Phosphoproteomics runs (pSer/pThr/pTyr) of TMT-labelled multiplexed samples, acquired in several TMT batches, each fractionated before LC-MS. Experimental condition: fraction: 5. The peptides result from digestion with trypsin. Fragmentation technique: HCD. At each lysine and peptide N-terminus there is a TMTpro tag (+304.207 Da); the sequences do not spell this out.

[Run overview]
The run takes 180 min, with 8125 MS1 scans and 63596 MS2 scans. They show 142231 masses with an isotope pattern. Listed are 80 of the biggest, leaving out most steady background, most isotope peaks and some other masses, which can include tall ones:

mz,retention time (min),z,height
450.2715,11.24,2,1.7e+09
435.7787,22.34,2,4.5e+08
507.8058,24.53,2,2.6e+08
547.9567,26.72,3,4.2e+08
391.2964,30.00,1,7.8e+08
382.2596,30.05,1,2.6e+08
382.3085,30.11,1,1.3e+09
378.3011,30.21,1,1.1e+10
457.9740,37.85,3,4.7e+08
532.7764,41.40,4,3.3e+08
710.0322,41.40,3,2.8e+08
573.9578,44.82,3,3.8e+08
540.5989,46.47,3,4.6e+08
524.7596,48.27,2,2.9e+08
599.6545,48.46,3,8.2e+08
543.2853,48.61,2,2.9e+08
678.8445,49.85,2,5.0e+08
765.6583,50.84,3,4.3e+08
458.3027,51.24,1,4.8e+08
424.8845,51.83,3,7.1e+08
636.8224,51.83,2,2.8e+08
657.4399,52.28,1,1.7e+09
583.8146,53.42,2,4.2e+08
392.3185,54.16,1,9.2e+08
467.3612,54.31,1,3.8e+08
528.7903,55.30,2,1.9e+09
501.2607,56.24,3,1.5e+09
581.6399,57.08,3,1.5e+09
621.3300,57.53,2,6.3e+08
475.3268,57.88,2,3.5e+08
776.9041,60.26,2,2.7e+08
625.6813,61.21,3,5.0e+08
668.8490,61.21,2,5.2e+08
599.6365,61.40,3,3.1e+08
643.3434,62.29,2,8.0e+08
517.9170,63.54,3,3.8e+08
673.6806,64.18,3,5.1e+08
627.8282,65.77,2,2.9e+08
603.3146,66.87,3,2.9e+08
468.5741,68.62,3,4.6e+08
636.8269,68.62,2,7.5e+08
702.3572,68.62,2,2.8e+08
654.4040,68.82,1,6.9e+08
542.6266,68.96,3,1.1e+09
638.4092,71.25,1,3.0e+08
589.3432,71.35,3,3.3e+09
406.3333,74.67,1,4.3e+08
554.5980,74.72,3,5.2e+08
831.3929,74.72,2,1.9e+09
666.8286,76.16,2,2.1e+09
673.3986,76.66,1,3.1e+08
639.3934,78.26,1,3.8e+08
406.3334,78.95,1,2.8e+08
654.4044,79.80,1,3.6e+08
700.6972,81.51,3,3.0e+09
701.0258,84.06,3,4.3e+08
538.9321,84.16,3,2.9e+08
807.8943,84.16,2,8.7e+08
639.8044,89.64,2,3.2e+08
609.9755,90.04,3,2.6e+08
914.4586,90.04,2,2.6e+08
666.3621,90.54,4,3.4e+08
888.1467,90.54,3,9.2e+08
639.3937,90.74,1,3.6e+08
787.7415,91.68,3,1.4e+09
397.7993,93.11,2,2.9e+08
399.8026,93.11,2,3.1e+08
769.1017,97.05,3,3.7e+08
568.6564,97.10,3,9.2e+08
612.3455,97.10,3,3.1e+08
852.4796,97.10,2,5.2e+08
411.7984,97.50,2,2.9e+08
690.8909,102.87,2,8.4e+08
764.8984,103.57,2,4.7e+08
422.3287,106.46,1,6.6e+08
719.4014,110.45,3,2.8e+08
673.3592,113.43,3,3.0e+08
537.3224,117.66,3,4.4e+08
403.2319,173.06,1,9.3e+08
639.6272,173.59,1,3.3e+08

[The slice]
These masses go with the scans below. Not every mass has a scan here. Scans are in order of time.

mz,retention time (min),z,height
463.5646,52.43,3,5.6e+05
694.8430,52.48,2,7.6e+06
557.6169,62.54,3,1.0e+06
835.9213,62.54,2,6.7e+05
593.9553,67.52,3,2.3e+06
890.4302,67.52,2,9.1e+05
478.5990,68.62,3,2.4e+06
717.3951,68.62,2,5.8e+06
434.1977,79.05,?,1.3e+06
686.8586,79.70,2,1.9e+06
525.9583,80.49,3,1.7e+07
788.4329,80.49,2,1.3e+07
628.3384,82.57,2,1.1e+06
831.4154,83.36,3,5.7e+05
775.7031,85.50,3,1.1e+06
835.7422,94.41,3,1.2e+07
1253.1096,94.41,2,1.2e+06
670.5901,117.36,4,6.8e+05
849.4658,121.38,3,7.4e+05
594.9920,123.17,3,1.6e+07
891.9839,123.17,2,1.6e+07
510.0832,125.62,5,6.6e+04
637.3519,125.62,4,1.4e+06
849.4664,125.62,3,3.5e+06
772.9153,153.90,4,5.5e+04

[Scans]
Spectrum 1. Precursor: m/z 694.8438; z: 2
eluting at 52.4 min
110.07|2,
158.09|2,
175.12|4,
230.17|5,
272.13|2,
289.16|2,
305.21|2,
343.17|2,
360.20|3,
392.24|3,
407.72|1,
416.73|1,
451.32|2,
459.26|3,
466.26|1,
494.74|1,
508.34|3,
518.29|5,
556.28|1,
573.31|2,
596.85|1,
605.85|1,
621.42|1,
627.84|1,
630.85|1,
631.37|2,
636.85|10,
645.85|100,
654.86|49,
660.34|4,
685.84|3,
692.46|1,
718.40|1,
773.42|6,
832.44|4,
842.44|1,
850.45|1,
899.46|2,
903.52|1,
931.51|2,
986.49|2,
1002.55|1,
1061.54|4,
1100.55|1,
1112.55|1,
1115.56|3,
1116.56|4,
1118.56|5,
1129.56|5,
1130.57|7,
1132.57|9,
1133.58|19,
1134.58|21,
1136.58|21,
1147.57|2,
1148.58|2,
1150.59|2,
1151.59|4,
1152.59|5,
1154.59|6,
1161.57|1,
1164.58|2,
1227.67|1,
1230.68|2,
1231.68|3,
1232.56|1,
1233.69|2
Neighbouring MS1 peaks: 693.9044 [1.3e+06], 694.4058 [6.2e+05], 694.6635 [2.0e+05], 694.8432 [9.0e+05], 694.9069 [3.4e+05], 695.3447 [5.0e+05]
Peptide candidates:
1. SGS(+79.97)LSNVAGGR | 98%
Peak annotations:
- 645.85: precursor-98(2+)
- 773.42: y8
- 518.29: b3-98
- 832.44: b6-98
- 175.12: y1
- 660.34: y7
- 685.84: precursor-18(2+)
- 360.20: y4
- 392.24: b1
- 459.26: y5
- 631.37: b4-98
- 305.21: whole tag
- 899.46: y10-98
- 272.13: y3-17
- 289.16: y3
- 931.51: b7-98
- 573.31: y6
- 158.09: y1-17
- 343.17: y4-17
- 1002.55: b8-98
- 718.40: b5-98
- 842.44: y9-98
- 556.28: y6-17

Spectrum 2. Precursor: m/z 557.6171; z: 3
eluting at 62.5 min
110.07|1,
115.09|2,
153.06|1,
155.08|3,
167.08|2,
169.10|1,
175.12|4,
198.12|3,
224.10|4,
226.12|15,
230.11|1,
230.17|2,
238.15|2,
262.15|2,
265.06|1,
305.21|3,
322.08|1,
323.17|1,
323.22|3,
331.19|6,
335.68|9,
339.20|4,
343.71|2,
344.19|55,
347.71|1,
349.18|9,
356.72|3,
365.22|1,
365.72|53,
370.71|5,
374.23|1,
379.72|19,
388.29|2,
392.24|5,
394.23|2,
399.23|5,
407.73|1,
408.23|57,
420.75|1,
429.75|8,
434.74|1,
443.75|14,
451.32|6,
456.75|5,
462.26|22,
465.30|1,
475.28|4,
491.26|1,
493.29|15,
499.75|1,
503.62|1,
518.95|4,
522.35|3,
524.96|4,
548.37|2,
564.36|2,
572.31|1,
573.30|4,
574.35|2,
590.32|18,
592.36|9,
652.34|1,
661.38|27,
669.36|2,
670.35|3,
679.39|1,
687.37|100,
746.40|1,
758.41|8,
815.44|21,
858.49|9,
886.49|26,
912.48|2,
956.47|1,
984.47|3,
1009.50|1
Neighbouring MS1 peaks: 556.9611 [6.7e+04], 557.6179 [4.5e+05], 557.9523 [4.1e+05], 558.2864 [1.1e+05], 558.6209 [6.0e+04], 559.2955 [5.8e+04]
Peptide candidates:
1. STVS(+79.97)PGAPQLSSR | 99%
Peak annotations:
- 687.37: y6
- 344.19: y6(2+)
- 661.38: b4-98
- 886.49: b7-98
- 462.26: y4
- 815.44: y8
- 590.32: y5
- 226.12: PQ internal
- 493.29: b2
- 335.68: y6-17(2+)
- 592.36: b3
- 349.18: y3
- 758.41: y7
- 392.24: b1
- 456.75: y9(2+)
- 339.20: PQL internal
- 573.30: y5-17
- 524.96: precursor-98(3+)
- 175.12: y1
- 475.28: b2-18
- 198.12: PQ-28 internal
- 670.35: y6-17
- 155.08: PG internal
- 305.21: whole tag
- 984.47: b7
- 669.36: y6-18
- 564.36: a3
- 574.35: b3-18
- 912.48: y9
- 262.15: y2
- 265.06: S(+79.97)P internal
- 322.08: S(+79.97)PG internal
- 323.17: PGAP internal
- 491.26: y10-98(2+)
- 956.47: a7
- 465.30: a2
- 169.10: AP internal
- 572.31: y5-18

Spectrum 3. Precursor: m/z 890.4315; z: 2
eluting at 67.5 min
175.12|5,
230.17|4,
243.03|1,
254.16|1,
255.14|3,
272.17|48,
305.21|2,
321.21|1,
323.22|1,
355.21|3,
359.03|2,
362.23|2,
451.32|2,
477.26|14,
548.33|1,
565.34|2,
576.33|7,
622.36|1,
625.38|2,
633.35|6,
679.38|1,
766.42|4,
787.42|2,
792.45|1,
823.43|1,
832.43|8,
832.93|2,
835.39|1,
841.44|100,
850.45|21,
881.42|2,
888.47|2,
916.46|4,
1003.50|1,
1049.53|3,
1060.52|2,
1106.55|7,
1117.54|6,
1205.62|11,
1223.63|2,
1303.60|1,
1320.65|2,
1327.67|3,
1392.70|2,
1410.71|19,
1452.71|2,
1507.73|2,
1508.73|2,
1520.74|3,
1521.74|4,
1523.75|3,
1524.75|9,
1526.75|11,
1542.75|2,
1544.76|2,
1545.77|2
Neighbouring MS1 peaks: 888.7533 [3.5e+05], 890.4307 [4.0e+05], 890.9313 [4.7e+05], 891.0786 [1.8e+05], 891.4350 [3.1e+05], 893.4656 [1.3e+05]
Peptide candidates:
1. GDVGPGESGGPLT(+79.97)PR | 99%
Peak annotations:
- 841.44: precursor-98(2+)
- 272.17: y2
- 1410.71: b13-98
- 477.26: b2
- 1205.62: y13-98
- 1106.55: y12-98
- 576.33: b3
- 633.35: b4
- 1117.54: b10
- 175.12: y1
- 766.42: y8-98
- 916.46: b7
- 355.21: y3-98
- 1049.53: y11-98
- 1327.67: b12
- 255.14: y2-17
- 305.21: whole tag
- 1060.52: b9
- 881.42: precursor-18(2+)
- 362.23: b1
- 565.34: y5-98
- 1320.65: y14-98
- 787.42: b6
- 888.47: a7
- 548.33: a3
- 1003.50: b8
- 1303.60: y13
- 622.36: y6-98
- 679.38: y7-98
- 254.16: y2-18

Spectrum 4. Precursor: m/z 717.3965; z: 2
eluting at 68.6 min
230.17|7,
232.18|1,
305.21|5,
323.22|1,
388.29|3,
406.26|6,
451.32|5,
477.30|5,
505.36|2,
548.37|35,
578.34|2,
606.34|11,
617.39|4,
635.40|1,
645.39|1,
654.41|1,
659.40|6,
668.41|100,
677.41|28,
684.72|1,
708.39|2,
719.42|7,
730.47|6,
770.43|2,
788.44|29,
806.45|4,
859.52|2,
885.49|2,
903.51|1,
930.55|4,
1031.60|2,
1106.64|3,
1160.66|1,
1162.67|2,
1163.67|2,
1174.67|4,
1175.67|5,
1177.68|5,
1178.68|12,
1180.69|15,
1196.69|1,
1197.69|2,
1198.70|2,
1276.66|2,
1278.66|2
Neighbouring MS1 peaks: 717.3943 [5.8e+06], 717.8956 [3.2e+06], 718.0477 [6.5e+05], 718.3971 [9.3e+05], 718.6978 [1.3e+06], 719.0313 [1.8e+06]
Peptide candidates:
1. TAELS(+79.97)PK | 98%
Peak annotations:
- 668.41: precursor-98(2+)
- 548.37: y2
- 788.44: b5-98
- 606.34: b3
- 719.42: b4
- 406.26: b1
- 730.47: y4-98
- 305.21: whole tag
- 451.32: y1
- 477.30: b2
- 617.39: y3-98
- 930.55: y6-98
- 708.39: precursor-18(2+)
- 885.49: b6-98
- 859.52: y5-98
- 578.34: a3

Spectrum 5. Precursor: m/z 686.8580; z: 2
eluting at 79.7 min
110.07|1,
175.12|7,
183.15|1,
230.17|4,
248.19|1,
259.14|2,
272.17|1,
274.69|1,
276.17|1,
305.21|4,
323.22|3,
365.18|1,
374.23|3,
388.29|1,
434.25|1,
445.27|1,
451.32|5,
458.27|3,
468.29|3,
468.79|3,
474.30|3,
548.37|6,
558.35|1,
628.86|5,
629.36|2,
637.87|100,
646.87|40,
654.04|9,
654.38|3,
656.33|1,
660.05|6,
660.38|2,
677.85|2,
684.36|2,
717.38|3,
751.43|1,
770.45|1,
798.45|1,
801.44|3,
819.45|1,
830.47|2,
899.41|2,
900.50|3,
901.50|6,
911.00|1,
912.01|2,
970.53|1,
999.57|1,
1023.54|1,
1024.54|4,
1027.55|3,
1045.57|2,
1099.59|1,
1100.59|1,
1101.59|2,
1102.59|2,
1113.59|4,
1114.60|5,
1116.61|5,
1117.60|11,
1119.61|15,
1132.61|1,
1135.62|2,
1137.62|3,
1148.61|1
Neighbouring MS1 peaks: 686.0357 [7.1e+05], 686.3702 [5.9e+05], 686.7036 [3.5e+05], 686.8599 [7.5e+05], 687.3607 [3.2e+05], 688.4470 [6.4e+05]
Peptide candidates:
1. S(+79.97)AINEVVTR | 95%
Peak annotations:
- 637.87: precursor-98(2+)
- 175.12: y1
- 901.50: y8
- 305.21: whole tag
- 474.30: y4
- 801.44: b5-98
- 900.50: b6-98
- 717.38: y6
- 259.14: y2-17
- 830.47: y7
- 677.85: precursor-18(2+)
- 899.41: b5
- 445.27: b2-98
- 558.35: b3-98
- 999.57: b7-98
- 276.17: y2
- 656.33: b3

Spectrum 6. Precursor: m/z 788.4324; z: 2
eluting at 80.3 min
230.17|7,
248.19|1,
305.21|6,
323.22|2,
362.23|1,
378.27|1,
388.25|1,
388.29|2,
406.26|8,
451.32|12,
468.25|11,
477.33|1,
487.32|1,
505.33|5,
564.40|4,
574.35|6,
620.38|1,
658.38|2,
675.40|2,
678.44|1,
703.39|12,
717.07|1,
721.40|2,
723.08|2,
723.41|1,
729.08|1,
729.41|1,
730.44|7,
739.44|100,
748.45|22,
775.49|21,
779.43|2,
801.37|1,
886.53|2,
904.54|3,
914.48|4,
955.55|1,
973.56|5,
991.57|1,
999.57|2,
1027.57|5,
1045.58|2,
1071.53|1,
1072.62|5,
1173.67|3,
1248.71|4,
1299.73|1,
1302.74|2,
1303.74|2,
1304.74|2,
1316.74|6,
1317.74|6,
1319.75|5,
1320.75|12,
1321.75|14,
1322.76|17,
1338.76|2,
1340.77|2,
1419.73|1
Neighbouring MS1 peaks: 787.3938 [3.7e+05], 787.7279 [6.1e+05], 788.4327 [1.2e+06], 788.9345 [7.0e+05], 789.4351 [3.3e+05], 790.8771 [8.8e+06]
Peptide candidates:
1. TVS(+79.97)EPNLK | 99%
Peak annotations:
- 739.44: precursor-98(2+)
- 775.49: y4
- 703.39: b4-98
- 451.32: y1
- 406.26: b1
- 574.35: b3-98
- 305.21: whole tag
- 505.33: b2
- 1072.62: y7-98
- 1027.57: b7-98
- 973.56: y6-98
- 564.40: y2
- 914.48: b6-98
- 904.54: y5
- 886.53: y5-18
- 779.43: precursor-18(2+)
- 487.32: b2-18
- 388.25: y4(2+)
- 678.44: y3
- 378.27: a1
- 1071.53: y6
- 477.33: a2
- 801.37: b4

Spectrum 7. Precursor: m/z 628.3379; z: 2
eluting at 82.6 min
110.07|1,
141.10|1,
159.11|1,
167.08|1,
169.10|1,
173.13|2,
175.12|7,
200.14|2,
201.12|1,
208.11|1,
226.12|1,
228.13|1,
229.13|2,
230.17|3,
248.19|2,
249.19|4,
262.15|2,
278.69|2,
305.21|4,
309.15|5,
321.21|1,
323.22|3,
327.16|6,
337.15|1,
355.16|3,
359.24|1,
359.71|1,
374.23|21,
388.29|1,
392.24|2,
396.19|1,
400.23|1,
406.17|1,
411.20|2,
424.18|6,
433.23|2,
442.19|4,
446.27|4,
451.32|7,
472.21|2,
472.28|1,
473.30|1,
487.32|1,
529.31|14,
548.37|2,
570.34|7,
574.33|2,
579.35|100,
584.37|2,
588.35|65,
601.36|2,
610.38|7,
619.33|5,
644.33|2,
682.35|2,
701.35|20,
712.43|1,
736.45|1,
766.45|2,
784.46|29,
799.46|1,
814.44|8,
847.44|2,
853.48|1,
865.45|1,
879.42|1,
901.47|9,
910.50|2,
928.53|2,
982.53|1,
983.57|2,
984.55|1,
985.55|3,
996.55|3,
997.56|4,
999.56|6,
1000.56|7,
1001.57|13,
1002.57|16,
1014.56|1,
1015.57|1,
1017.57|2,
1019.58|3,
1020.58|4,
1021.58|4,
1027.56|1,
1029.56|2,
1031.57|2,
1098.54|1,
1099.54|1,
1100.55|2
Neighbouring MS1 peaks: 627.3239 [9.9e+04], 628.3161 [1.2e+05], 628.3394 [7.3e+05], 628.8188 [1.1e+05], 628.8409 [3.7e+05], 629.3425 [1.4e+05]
Peptide candidates:
1. S(+79.97)PLQSLAR | 75%
2. none of these | 25%
Peak annotations:
- 579.35: precursor-98(2+)
- 784.46: y7
- 175.12: y1
- 619.33: precursor-18(2+)
- 305.21: whole tag
- 446.27: y4
- 574.33: y5
- 983.57: b7-98
- 682.35: b3
- 472.21: b1
- 584.37: b3-98
- 766.45: y7-18
- 229.13: y2-17
- 712.43: b4-98
- 799.46: b5-98
- 359.24: y3
- 879.42: b5-18

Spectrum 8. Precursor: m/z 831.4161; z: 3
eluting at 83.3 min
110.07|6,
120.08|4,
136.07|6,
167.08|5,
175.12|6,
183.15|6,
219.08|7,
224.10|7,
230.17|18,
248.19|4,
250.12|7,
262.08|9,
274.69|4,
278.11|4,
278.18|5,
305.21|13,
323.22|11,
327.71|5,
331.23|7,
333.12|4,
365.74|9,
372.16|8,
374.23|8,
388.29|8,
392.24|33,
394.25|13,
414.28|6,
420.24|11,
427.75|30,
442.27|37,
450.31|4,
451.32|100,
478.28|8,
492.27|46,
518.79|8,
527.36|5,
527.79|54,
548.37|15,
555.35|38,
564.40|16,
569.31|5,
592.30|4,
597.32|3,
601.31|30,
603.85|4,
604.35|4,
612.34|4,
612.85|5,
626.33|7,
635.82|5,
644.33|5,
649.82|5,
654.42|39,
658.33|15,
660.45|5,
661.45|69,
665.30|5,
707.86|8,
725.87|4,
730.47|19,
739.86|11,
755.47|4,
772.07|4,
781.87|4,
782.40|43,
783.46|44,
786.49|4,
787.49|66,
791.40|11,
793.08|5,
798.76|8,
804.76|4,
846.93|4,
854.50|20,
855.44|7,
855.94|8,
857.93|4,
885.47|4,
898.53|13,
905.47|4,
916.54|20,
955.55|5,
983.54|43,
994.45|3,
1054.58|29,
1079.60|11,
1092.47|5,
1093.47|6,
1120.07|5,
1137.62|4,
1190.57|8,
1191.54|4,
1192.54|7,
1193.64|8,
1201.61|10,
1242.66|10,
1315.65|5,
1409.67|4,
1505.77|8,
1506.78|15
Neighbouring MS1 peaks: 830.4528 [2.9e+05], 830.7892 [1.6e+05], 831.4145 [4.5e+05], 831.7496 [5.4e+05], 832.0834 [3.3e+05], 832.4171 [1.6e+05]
Peptide candidates:
1. HIVEAEAM(+15.99)NYEGS(+79.97)PIK | 99%
Peak annotations:
- 451.32: y1
- 661.45: y3
- 787.49: y5-98
- 527.79: b7(2+)
- 492.27: b6(2+)
- 783.46: b4
- 983.54: b6
- 654.42: b3
- 555.35: b2
- 442.27: b1
- 392.24: b4(2+)
- 601.31: b8(2+)
- 427.75: b5(2+)
- 1054.58: b7
- 916.54: y6-98
- 854.50: b5
- 730.47: y4-98
- 564.40: y2
- 658.33: b9(2+)
- 305.21: whole tag
- 394.25: y5-98(2+)
- 739.86: b10(2+)
- 1079.60: y7-98
- 1201.61: b8
- 365.74: y4-98(2+)
- 262.08: M(+15.99)N internal
- 1193.64: y8-98
- 518.79: b7-18(2+)
- 331.23: y3(2+)
- 250.12: NY-28 internal
- 219.08: AM(+15.99) internal
- 136.07: imm(Y)
- 414.28: a1
- 110.07: imm(H)
- 327.71: b3(2+)
- 955.55: a6
- 527.36: a2
- 1315.65: b9
- 649.82: b9-17(2+)
- 278.18: b2(2+)
- 278.11: NY internal
- 333.12: AM(+15.99)N internal
- 885.47: y5
- 592.30: b8-18(2+)
- 755.47: a4
- 1137.62: b8-64
- 597.32: y8-98(2+)

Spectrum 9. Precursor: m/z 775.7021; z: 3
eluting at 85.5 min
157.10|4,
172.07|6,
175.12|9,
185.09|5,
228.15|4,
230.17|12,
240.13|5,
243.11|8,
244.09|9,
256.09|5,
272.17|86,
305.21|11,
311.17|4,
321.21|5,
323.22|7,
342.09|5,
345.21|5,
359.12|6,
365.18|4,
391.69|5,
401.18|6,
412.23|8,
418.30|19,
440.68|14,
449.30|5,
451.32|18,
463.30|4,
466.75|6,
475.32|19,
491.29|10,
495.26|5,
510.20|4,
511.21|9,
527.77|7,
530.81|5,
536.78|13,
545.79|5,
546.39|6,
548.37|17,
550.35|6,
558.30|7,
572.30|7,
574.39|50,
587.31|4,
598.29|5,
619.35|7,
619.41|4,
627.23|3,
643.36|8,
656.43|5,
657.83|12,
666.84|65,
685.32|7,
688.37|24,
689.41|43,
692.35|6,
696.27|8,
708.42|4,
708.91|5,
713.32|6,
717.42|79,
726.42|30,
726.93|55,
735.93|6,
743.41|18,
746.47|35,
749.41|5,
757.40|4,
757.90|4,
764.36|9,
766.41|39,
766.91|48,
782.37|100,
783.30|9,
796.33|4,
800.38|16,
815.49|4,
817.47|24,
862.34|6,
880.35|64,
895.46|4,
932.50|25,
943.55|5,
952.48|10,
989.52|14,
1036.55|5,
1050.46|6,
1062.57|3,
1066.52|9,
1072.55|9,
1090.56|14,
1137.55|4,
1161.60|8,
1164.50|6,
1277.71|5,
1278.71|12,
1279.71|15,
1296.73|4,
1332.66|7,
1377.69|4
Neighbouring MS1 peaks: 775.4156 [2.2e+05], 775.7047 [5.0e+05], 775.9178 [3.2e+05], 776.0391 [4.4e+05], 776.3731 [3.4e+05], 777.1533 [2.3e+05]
Peptide candidates:
1. LGVDQDGTANGLPSGEGT(+79.97)PR | 98%
Peak annotations:
- 782.37: y8-98
- 272.17: y2
- 880.35: y8
- 574.39: b3
- 689.41: b4
- 932.50: b6
- 817.47: b5
- 418.30: b1
- 475.32: b2
- 989.52: b7
- 440.68: y8(2+)
- 1090.56: b8
- 305.21: whole tag
- 952.48: y10-98
- 175.12: y1
- 1066.52: y11-98
- 1072.55: b8-18
- 244.09: DQ internal
- 783.30: y7
- 243.11: ANG internal
- 412.23: y4-98
- 1161.60: b9
- 696.27: y6
- 685.32: y7-98
- 1332.66: b11
- 1050.46: y10
- 172.07: NG internal
- 546.39: a3
- 1164.50: y11
- 359.12: DQD internal
- 862.34: y8-18
- 391.69: y8-98(2+)
- 598.29: y6-98
- 185.09: PS internal
- 1137.55: y12-98
- 895.46: y9-98
- 510.20: y4
- 157.10: GV internal
- 1062.57: a8

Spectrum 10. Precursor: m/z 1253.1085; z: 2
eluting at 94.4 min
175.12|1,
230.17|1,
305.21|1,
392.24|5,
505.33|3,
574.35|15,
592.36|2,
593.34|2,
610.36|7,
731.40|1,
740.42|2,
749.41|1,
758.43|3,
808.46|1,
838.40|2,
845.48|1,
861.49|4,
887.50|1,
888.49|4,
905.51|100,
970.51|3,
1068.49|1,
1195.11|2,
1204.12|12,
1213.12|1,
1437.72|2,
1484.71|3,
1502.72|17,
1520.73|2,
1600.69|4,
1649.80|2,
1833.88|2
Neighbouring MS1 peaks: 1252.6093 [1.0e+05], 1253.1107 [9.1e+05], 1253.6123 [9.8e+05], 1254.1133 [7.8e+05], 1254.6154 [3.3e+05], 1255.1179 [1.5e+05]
Peptide candidates:
1. SLS(+79.97)PSPDSSTAADPPTPPQLR | 85%
2. none of these | 15%
Peak annotations:
- 905.51: y8
- 1502.72: b13-98
- 574.35: b3-98
- 1204.12: precursor-98(2+)
- 610.36: y5
- 392.24: b1
- 888.49: y8-17
- 1600.69: b13
- 970.51: b7-98
- 505.33: b2
- 758.43: b5-98
- 838.40: b5-18
- 593.34: y5-17
- 1833.88: y18
- 1649.80: y16
- 1437.72: y14
- 887.50: y8-18
- 808.46: y7
- 1068.49: b7
- 305.21: whole tag
- 175.12: y1

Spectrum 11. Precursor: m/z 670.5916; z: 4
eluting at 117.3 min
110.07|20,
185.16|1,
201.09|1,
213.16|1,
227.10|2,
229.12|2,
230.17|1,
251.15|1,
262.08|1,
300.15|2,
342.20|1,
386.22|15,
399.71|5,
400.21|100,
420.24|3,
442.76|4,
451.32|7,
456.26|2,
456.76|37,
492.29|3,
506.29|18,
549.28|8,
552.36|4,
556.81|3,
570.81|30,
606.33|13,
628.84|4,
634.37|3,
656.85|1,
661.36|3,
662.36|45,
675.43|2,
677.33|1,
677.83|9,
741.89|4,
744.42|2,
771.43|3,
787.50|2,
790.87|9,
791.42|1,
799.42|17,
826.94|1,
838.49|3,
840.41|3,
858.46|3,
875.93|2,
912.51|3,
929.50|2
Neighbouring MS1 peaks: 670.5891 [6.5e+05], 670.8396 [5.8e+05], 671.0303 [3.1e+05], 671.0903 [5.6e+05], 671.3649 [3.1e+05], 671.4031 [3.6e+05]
Peptide candidates:
1. GGSPPWAANSQPQPPRES(+79.97)K | 35%
2. none of these | 65%
Peak annotations:
- 506.29: b3
- 549.28: y6(2+)
- 451.32: y1

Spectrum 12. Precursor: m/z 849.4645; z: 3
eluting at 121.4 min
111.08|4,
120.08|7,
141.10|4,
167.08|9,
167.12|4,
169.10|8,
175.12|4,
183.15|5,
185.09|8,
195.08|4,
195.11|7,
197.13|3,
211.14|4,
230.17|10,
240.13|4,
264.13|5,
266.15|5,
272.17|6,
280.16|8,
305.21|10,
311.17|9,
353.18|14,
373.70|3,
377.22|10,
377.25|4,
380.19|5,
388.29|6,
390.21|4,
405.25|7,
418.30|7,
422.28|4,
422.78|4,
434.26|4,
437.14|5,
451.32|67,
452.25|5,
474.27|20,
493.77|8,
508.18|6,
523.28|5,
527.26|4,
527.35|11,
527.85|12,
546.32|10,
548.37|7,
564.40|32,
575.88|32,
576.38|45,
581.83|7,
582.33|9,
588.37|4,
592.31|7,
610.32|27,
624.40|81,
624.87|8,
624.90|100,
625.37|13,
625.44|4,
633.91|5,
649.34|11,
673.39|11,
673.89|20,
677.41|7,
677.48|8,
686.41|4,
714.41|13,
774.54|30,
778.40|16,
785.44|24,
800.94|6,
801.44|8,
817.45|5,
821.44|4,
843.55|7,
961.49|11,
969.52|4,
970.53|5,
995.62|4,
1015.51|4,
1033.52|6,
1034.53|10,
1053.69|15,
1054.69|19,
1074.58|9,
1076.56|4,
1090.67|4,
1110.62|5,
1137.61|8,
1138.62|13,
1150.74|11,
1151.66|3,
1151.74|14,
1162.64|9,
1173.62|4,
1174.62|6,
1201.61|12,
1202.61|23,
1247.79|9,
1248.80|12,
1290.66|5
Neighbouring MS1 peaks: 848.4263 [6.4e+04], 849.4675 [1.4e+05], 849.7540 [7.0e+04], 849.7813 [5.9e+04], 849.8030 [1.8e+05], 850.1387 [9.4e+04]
Peptide candidates:
1. M(+15.99)ASPAAPSPAPPPIS(+79.97)PIIK | 99%
Peak annotations:
- 624.90: y9-98(2+) M+1
- 624.40: y9-98(2+)
- 451.32: y1
- 576.38: y8-98(2+) M+1
- 564.40: y2
- 575.88: y8-98(2+)
- 774.54: y4
- 610.32: b3
- 785.44: b6-64
- 1054.69: y7-98 M+1
- 778.40: b5
- 1053.69: y7-98
- 1151.74: y8-98 M+1
- 353.18: APSP internal
- 714.41: b5-64
- 1248.80: y9-98 M+1
- 1201.61: b10
- 527.85: y7-98(2+) M+1
- 673.39: y9(2+)
- 1150.74: y8-98
- 527.35: y7-98(2+)
- 546.32: b3-64
- 305.21: whole tag
- 1247.79: y9-98
- 677.48: y3
- 1137.61: b10-64
- 624.87: y8(2+)
- 843.55: y5-98
- 592.31: b3-18
- 405.25: PPPI internal
- 1033.52: b8
- 1174.62: a10 M+1
- 452.25: b1
- 523.28: b2
- 266.15: PAP internal
- 240.13: PAA internal
- 1015.51: b8-18
- 1173.62: a10
- 969.52: b8-64
- 422.78: y5-98(2+) M+1
- 422.28: y5-98(2+)
- 1151.66: y7

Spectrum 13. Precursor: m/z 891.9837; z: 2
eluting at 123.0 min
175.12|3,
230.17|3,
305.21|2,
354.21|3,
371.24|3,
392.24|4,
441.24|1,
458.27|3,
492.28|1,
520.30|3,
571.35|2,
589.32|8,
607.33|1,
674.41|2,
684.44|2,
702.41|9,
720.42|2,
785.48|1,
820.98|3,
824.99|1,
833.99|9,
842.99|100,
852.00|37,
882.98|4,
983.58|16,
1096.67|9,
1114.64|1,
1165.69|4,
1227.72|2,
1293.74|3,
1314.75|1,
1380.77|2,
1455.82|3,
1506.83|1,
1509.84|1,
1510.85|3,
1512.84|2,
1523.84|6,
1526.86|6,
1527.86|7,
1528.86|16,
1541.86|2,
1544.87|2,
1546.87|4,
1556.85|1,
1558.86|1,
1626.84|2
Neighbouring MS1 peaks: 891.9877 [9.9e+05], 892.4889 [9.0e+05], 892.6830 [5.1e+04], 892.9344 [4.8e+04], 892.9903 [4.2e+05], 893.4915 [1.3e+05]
Peptide candidates:
1. SQS(+79.97)LPTTLLSPVR | 95%
Peak annotations:
- 842.99: precursor-98(2+)
- 983.58: y9
- 702.41: b4-98
- 1096.67: y10
- 589.32: b3-98
- 882.98: precursor-18(2+)
- 1165.69: y11-98
- 392.24: b1
- 458.27: y4
- 354.21: y3-17
- 175.12: y1
- 520.30: b2
- 1293.74: y12-98
- 371.24: y3
- 305.21: whole tag
- 1227.72: b9-98
- 571.35: y5
- 684.44: y6
- 441.24: y4-17
- 1114.64: b8-98
- 785.48: y7
- 1314.75: b10-98

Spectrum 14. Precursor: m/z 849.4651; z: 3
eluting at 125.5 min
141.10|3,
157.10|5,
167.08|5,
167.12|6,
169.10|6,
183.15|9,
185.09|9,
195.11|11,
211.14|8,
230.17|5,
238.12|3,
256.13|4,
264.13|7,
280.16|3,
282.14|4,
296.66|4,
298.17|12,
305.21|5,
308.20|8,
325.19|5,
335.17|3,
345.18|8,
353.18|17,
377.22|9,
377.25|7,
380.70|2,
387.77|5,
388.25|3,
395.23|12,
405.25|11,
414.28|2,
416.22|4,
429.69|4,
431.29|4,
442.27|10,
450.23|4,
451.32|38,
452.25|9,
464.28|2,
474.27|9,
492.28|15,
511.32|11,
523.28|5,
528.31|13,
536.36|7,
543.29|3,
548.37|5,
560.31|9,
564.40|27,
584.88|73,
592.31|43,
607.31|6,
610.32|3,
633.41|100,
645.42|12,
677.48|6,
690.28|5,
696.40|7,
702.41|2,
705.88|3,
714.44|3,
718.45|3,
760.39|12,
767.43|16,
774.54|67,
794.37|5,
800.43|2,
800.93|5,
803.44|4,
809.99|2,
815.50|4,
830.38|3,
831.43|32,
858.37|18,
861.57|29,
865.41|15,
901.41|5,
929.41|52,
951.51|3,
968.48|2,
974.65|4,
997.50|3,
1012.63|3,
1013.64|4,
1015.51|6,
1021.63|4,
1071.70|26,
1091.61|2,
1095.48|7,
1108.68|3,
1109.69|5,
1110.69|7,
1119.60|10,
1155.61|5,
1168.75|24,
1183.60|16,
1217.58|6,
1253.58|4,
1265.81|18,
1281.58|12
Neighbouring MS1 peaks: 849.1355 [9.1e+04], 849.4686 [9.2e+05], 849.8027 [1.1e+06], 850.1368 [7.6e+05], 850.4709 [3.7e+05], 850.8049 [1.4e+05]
Same precursor as scan 12, but 4 min later. A modification may sit on another residue here, which would move the fragments between the two sites. The peaks in common include that scan's b1, b2, y1, y2, y3 and y4.
Peptide candidates:
1. M(+15.99)AS(+79.97)PAAPSPAPPPISPIIK | 99%
Peak annotations:
- 633.41: y9(2+)
- 584.88: y8(2+)
- 774.54: y4
- 929.41: b6
- 592.31: b3-98
- 451.32: y1
- 831.43: b6-98
- 861.57: y5
- 564.40: y2
- 1071.70: y7
- 1168.75: y8
- 1265.81: y9
- 858.37: b5
- 353.18: APSP internal
- 1183.60: b10-98
- 492.28: PPPIS internal
- 865.41: b6-64
- 1281.58: b10
- 395.23: PPIS internal
- 298.17: PIS internal
- 760.39: b5-98
- 405.25: PPPI internal
- 195.11: PP internal
- 452.25: b1
- 183.15: PI-28 internal
- 185.09: PS internal
- 308.20: PPI internal
- 211.14: PI internal
- 536.36: y7(2+)
- 1095.48: b8-18
- 264.13: PSP-18 internal
- 677.48: y3
- 169.10: PA internal
- 1217.58: b10-64
- 1015.51: b8-98
- 167.12: PP-28 internal
- 690.28: b3
- 794.37: b5-64
- 901.41: a6
- 167.08: PS-18 internal
- 387.77: y4(2+)
- 523.28: b2
- 305.21: whole tag
- 157.10: PS-28 internal
- 974.65: y6
- 431.29: y5(2+)
- 450.23: PSPAP internal
- 256.13: APS internal
- 1253.58: a10
- 282.14: PSP internal
- 280.16: PIS-18 internal
- 238.12: APS-18 internal
- 830.38: a5
- 141.10: PA-28 internal

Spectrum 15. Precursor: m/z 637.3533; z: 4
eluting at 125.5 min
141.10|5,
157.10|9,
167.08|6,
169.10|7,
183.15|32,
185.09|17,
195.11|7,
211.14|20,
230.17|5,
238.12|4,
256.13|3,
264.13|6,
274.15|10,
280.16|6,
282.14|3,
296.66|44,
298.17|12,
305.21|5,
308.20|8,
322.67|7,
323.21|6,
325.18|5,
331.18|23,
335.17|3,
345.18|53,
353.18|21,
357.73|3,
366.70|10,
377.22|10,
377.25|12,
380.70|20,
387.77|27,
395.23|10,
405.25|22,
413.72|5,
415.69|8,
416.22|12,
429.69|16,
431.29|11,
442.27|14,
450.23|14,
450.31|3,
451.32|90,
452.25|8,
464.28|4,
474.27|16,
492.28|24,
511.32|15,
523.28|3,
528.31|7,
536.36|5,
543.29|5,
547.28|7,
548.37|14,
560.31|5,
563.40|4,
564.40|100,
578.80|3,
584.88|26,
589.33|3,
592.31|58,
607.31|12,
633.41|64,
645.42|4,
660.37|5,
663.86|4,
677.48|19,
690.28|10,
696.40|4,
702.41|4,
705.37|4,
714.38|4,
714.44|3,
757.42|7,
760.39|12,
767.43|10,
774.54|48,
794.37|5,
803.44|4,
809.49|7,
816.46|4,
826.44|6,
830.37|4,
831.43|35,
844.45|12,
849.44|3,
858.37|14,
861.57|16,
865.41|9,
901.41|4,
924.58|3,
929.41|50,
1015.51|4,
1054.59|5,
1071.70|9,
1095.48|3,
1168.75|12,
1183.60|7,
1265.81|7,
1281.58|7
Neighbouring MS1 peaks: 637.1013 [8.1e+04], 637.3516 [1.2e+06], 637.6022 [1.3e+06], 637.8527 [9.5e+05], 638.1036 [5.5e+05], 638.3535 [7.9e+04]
The same neutral mass as scan 14, in a different charge state and at about the same time. Recurring here: that scan's y5, y5(2+), y7, y7(2+), y8, y8(2+), y9 and y9(2+).
Peptide candidates:
1. M(+15.99)AS(+79.97)PAAPSPAPPPISPIIK | 99%
Peak annotations:
- 564.40: y2
- 451.32: y1
- 633.41: y9(2+)
- 592.31: b3-98
- 929.41: b6
- 774.54: y4
- 831.43: b6-98
- 183.15: PI-28 internal
- 387.77: y4(2+)
- 584.88: y8(2+)
- 492.28: PPPIS internal
- 405.25: PPPI internal
- 353.18: APSP internal
- 211.14: PI internal
- 677.48: y3
- 185.09: PS internal
- 861.57: y5
- 858.37: b5
- 450.23: PSPAP internal
- 298.17: PIS internal
- 760.39: b5-98
- 1168.75: y8
- 431.29: y5(2+)
- 690.28: b3
- 395.23: PPIS internal
- 157.10: PS-28 internal
- 865.41: b6-64
- 1071.70: y7
- 308.20: PPI internal
- 452.25: b1
- 169.10: PA internal
- 195.11: PP internal
- 809.49: y13(2+)
- 1265.81: y9
- 1281.58: b10
- 547.28: PSPAPP internal
- 1183.60: b10-98
- 280.16: PIS-18 internal
- 264.13: PSP-18 internal
- 167.08: PS-18 internal
- 794.37: b5-64
- 141.10: PA-28 internal
- 305.21: whole tag
- 536.36: y7(2+)
- 901.41: a6
- 238.12: APS-18 internal
- 1015.51: b8-98
- 830.37: a5
- 282.14: PSP internal
- 256.13: APS internal
- 523.28: b2
- 1095.48: b8-18
- 589.33: PPPISP internal

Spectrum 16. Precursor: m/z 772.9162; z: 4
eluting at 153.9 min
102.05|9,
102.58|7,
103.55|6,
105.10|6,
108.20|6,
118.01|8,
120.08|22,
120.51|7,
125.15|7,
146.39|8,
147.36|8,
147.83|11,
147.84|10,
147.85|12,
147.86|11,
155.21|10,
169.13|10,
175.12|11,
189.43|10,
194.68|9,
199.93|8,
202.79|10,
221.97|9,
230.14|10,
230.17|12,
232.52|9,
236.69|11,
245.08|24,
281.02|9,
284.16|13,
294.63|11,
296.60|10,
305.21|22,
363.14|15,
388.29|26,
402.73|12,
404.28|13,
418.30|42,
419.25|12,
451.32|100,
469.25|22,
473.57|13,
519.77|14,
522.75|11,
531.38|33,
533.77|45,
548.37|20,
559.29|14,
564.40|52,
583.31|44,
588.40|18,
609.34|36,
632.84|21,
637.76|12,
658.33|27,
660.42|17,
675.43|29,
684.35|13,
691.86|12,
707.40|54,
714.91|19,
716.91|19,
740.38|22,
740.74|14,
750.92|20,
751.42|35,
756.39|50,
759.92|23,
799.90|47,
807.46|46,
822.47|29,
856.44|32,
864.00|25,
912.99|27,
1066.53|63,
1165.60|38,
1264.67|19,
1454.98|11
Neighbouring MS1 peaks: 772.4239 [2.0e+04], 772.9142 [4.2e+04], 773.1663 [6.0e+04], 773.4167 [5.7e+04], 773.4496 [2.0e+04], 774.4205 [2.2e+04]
Peptide candidates:
1. LLGSM(+15.99)DEVVLLSPVPELRDSS(+79.97)K | 65%
2. LLGSM(+15.99)DEVVLLSPVPELRDS(+79.97)SK | 30%
The peaks do not settle the modification site.
Peak annotations, taking the likeliest candidate:
- 451.32: y1
- 1066.53: b7
- 707.40: y10-98(2+)
- 756.39: y10(2+)
- 799.90: y11(2+)
- 807.46: y12-98(2+)
- 418.30: b1
- 1165.60: b8
- 609.34: y8-98(2+)
- 751.42: y11-98(2+) M+1
- 531.38: b2
- 856.44: y12(2+)
- 675.43: b4
- 822.47: b5
- 658.33: y8(2+)
- 912.99: y13(2+)
- 864.00: y13-98(2+)
- 245.08: DE internal
- 305.21: whole tag
- 750.92: y11-98(2+)
- 1264.67: b9
- 588.40: b3
- 284.16: SPV internal
- 102.05: imm(E)

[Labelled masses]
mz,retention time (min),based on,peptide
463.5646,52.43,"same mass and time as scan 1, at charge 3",SGS(+79.97)LSNVAGGR
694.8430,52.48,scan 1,SGS(+79.97)LSNVAGGR
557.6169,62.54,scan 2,STVS(+79.97)PGAPQLSSR
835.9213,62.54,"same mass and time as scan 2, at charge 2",STVS(+79.97)PGAPQLSSR
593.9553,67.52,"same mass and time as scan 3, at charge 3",GDVGPGESGGPLT(+79.97)PR
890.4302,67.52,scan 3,GDVGPGESGGPLT(+79.97)PR
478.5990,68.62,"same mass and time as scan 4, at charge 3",TAELS(+79.97)PK
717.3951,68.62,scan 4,TAELS(+79.97)PK
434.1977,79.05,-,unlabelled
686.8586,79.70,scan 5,S(+79.97)AINEVVTR
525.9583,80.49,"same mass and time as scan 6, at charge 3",TVS(+79.97)EPNLK
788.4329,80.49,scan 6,TVS(+79.97)EPNLK
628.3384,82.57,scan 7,S(+79.97)PLQSLAR (uncertain)
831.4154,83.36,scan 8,HIVEAEAM(+15.99)NYEGS(+79.97)PIK
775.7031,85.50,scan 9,LGVDQDGTANGLPSGEGT(+79.97)PR
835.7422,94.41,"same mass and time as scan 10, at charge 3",SLS(+79.97)PSPDSSTAADPPTPPQLR
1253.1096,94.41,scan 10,SLS(+79.97)PSPDSSTAADPPTPPQLR
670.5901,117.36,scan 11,GGSPPWAANSQPQPPRES(+79.97)K (only a guess)
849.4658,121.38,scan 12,M(+15.99)ASPAAPSPAPPPIS(+79.97)PIIK
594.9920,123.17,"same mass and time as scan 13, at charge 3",SQS(+79.97)LPTTLLSPVR
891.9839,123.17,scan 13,SQS(+79.97)LPTTLLSPVR
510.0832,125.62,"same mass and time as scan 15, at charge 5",M(+15.99)AS(+79.97)PAAPSPAPPPISPIIK
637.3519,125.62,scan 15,M(+15.99)AS(+79.97)PAAPSPAPPPISPIIK
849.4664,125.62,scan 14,M(+15.99)AS(+79.97)PAAPSPAPPPISPIIK
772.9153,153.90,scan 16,LLGSM(+15.99)DEVVLLSPVPELRDSS(+79.97)K (site uncertain)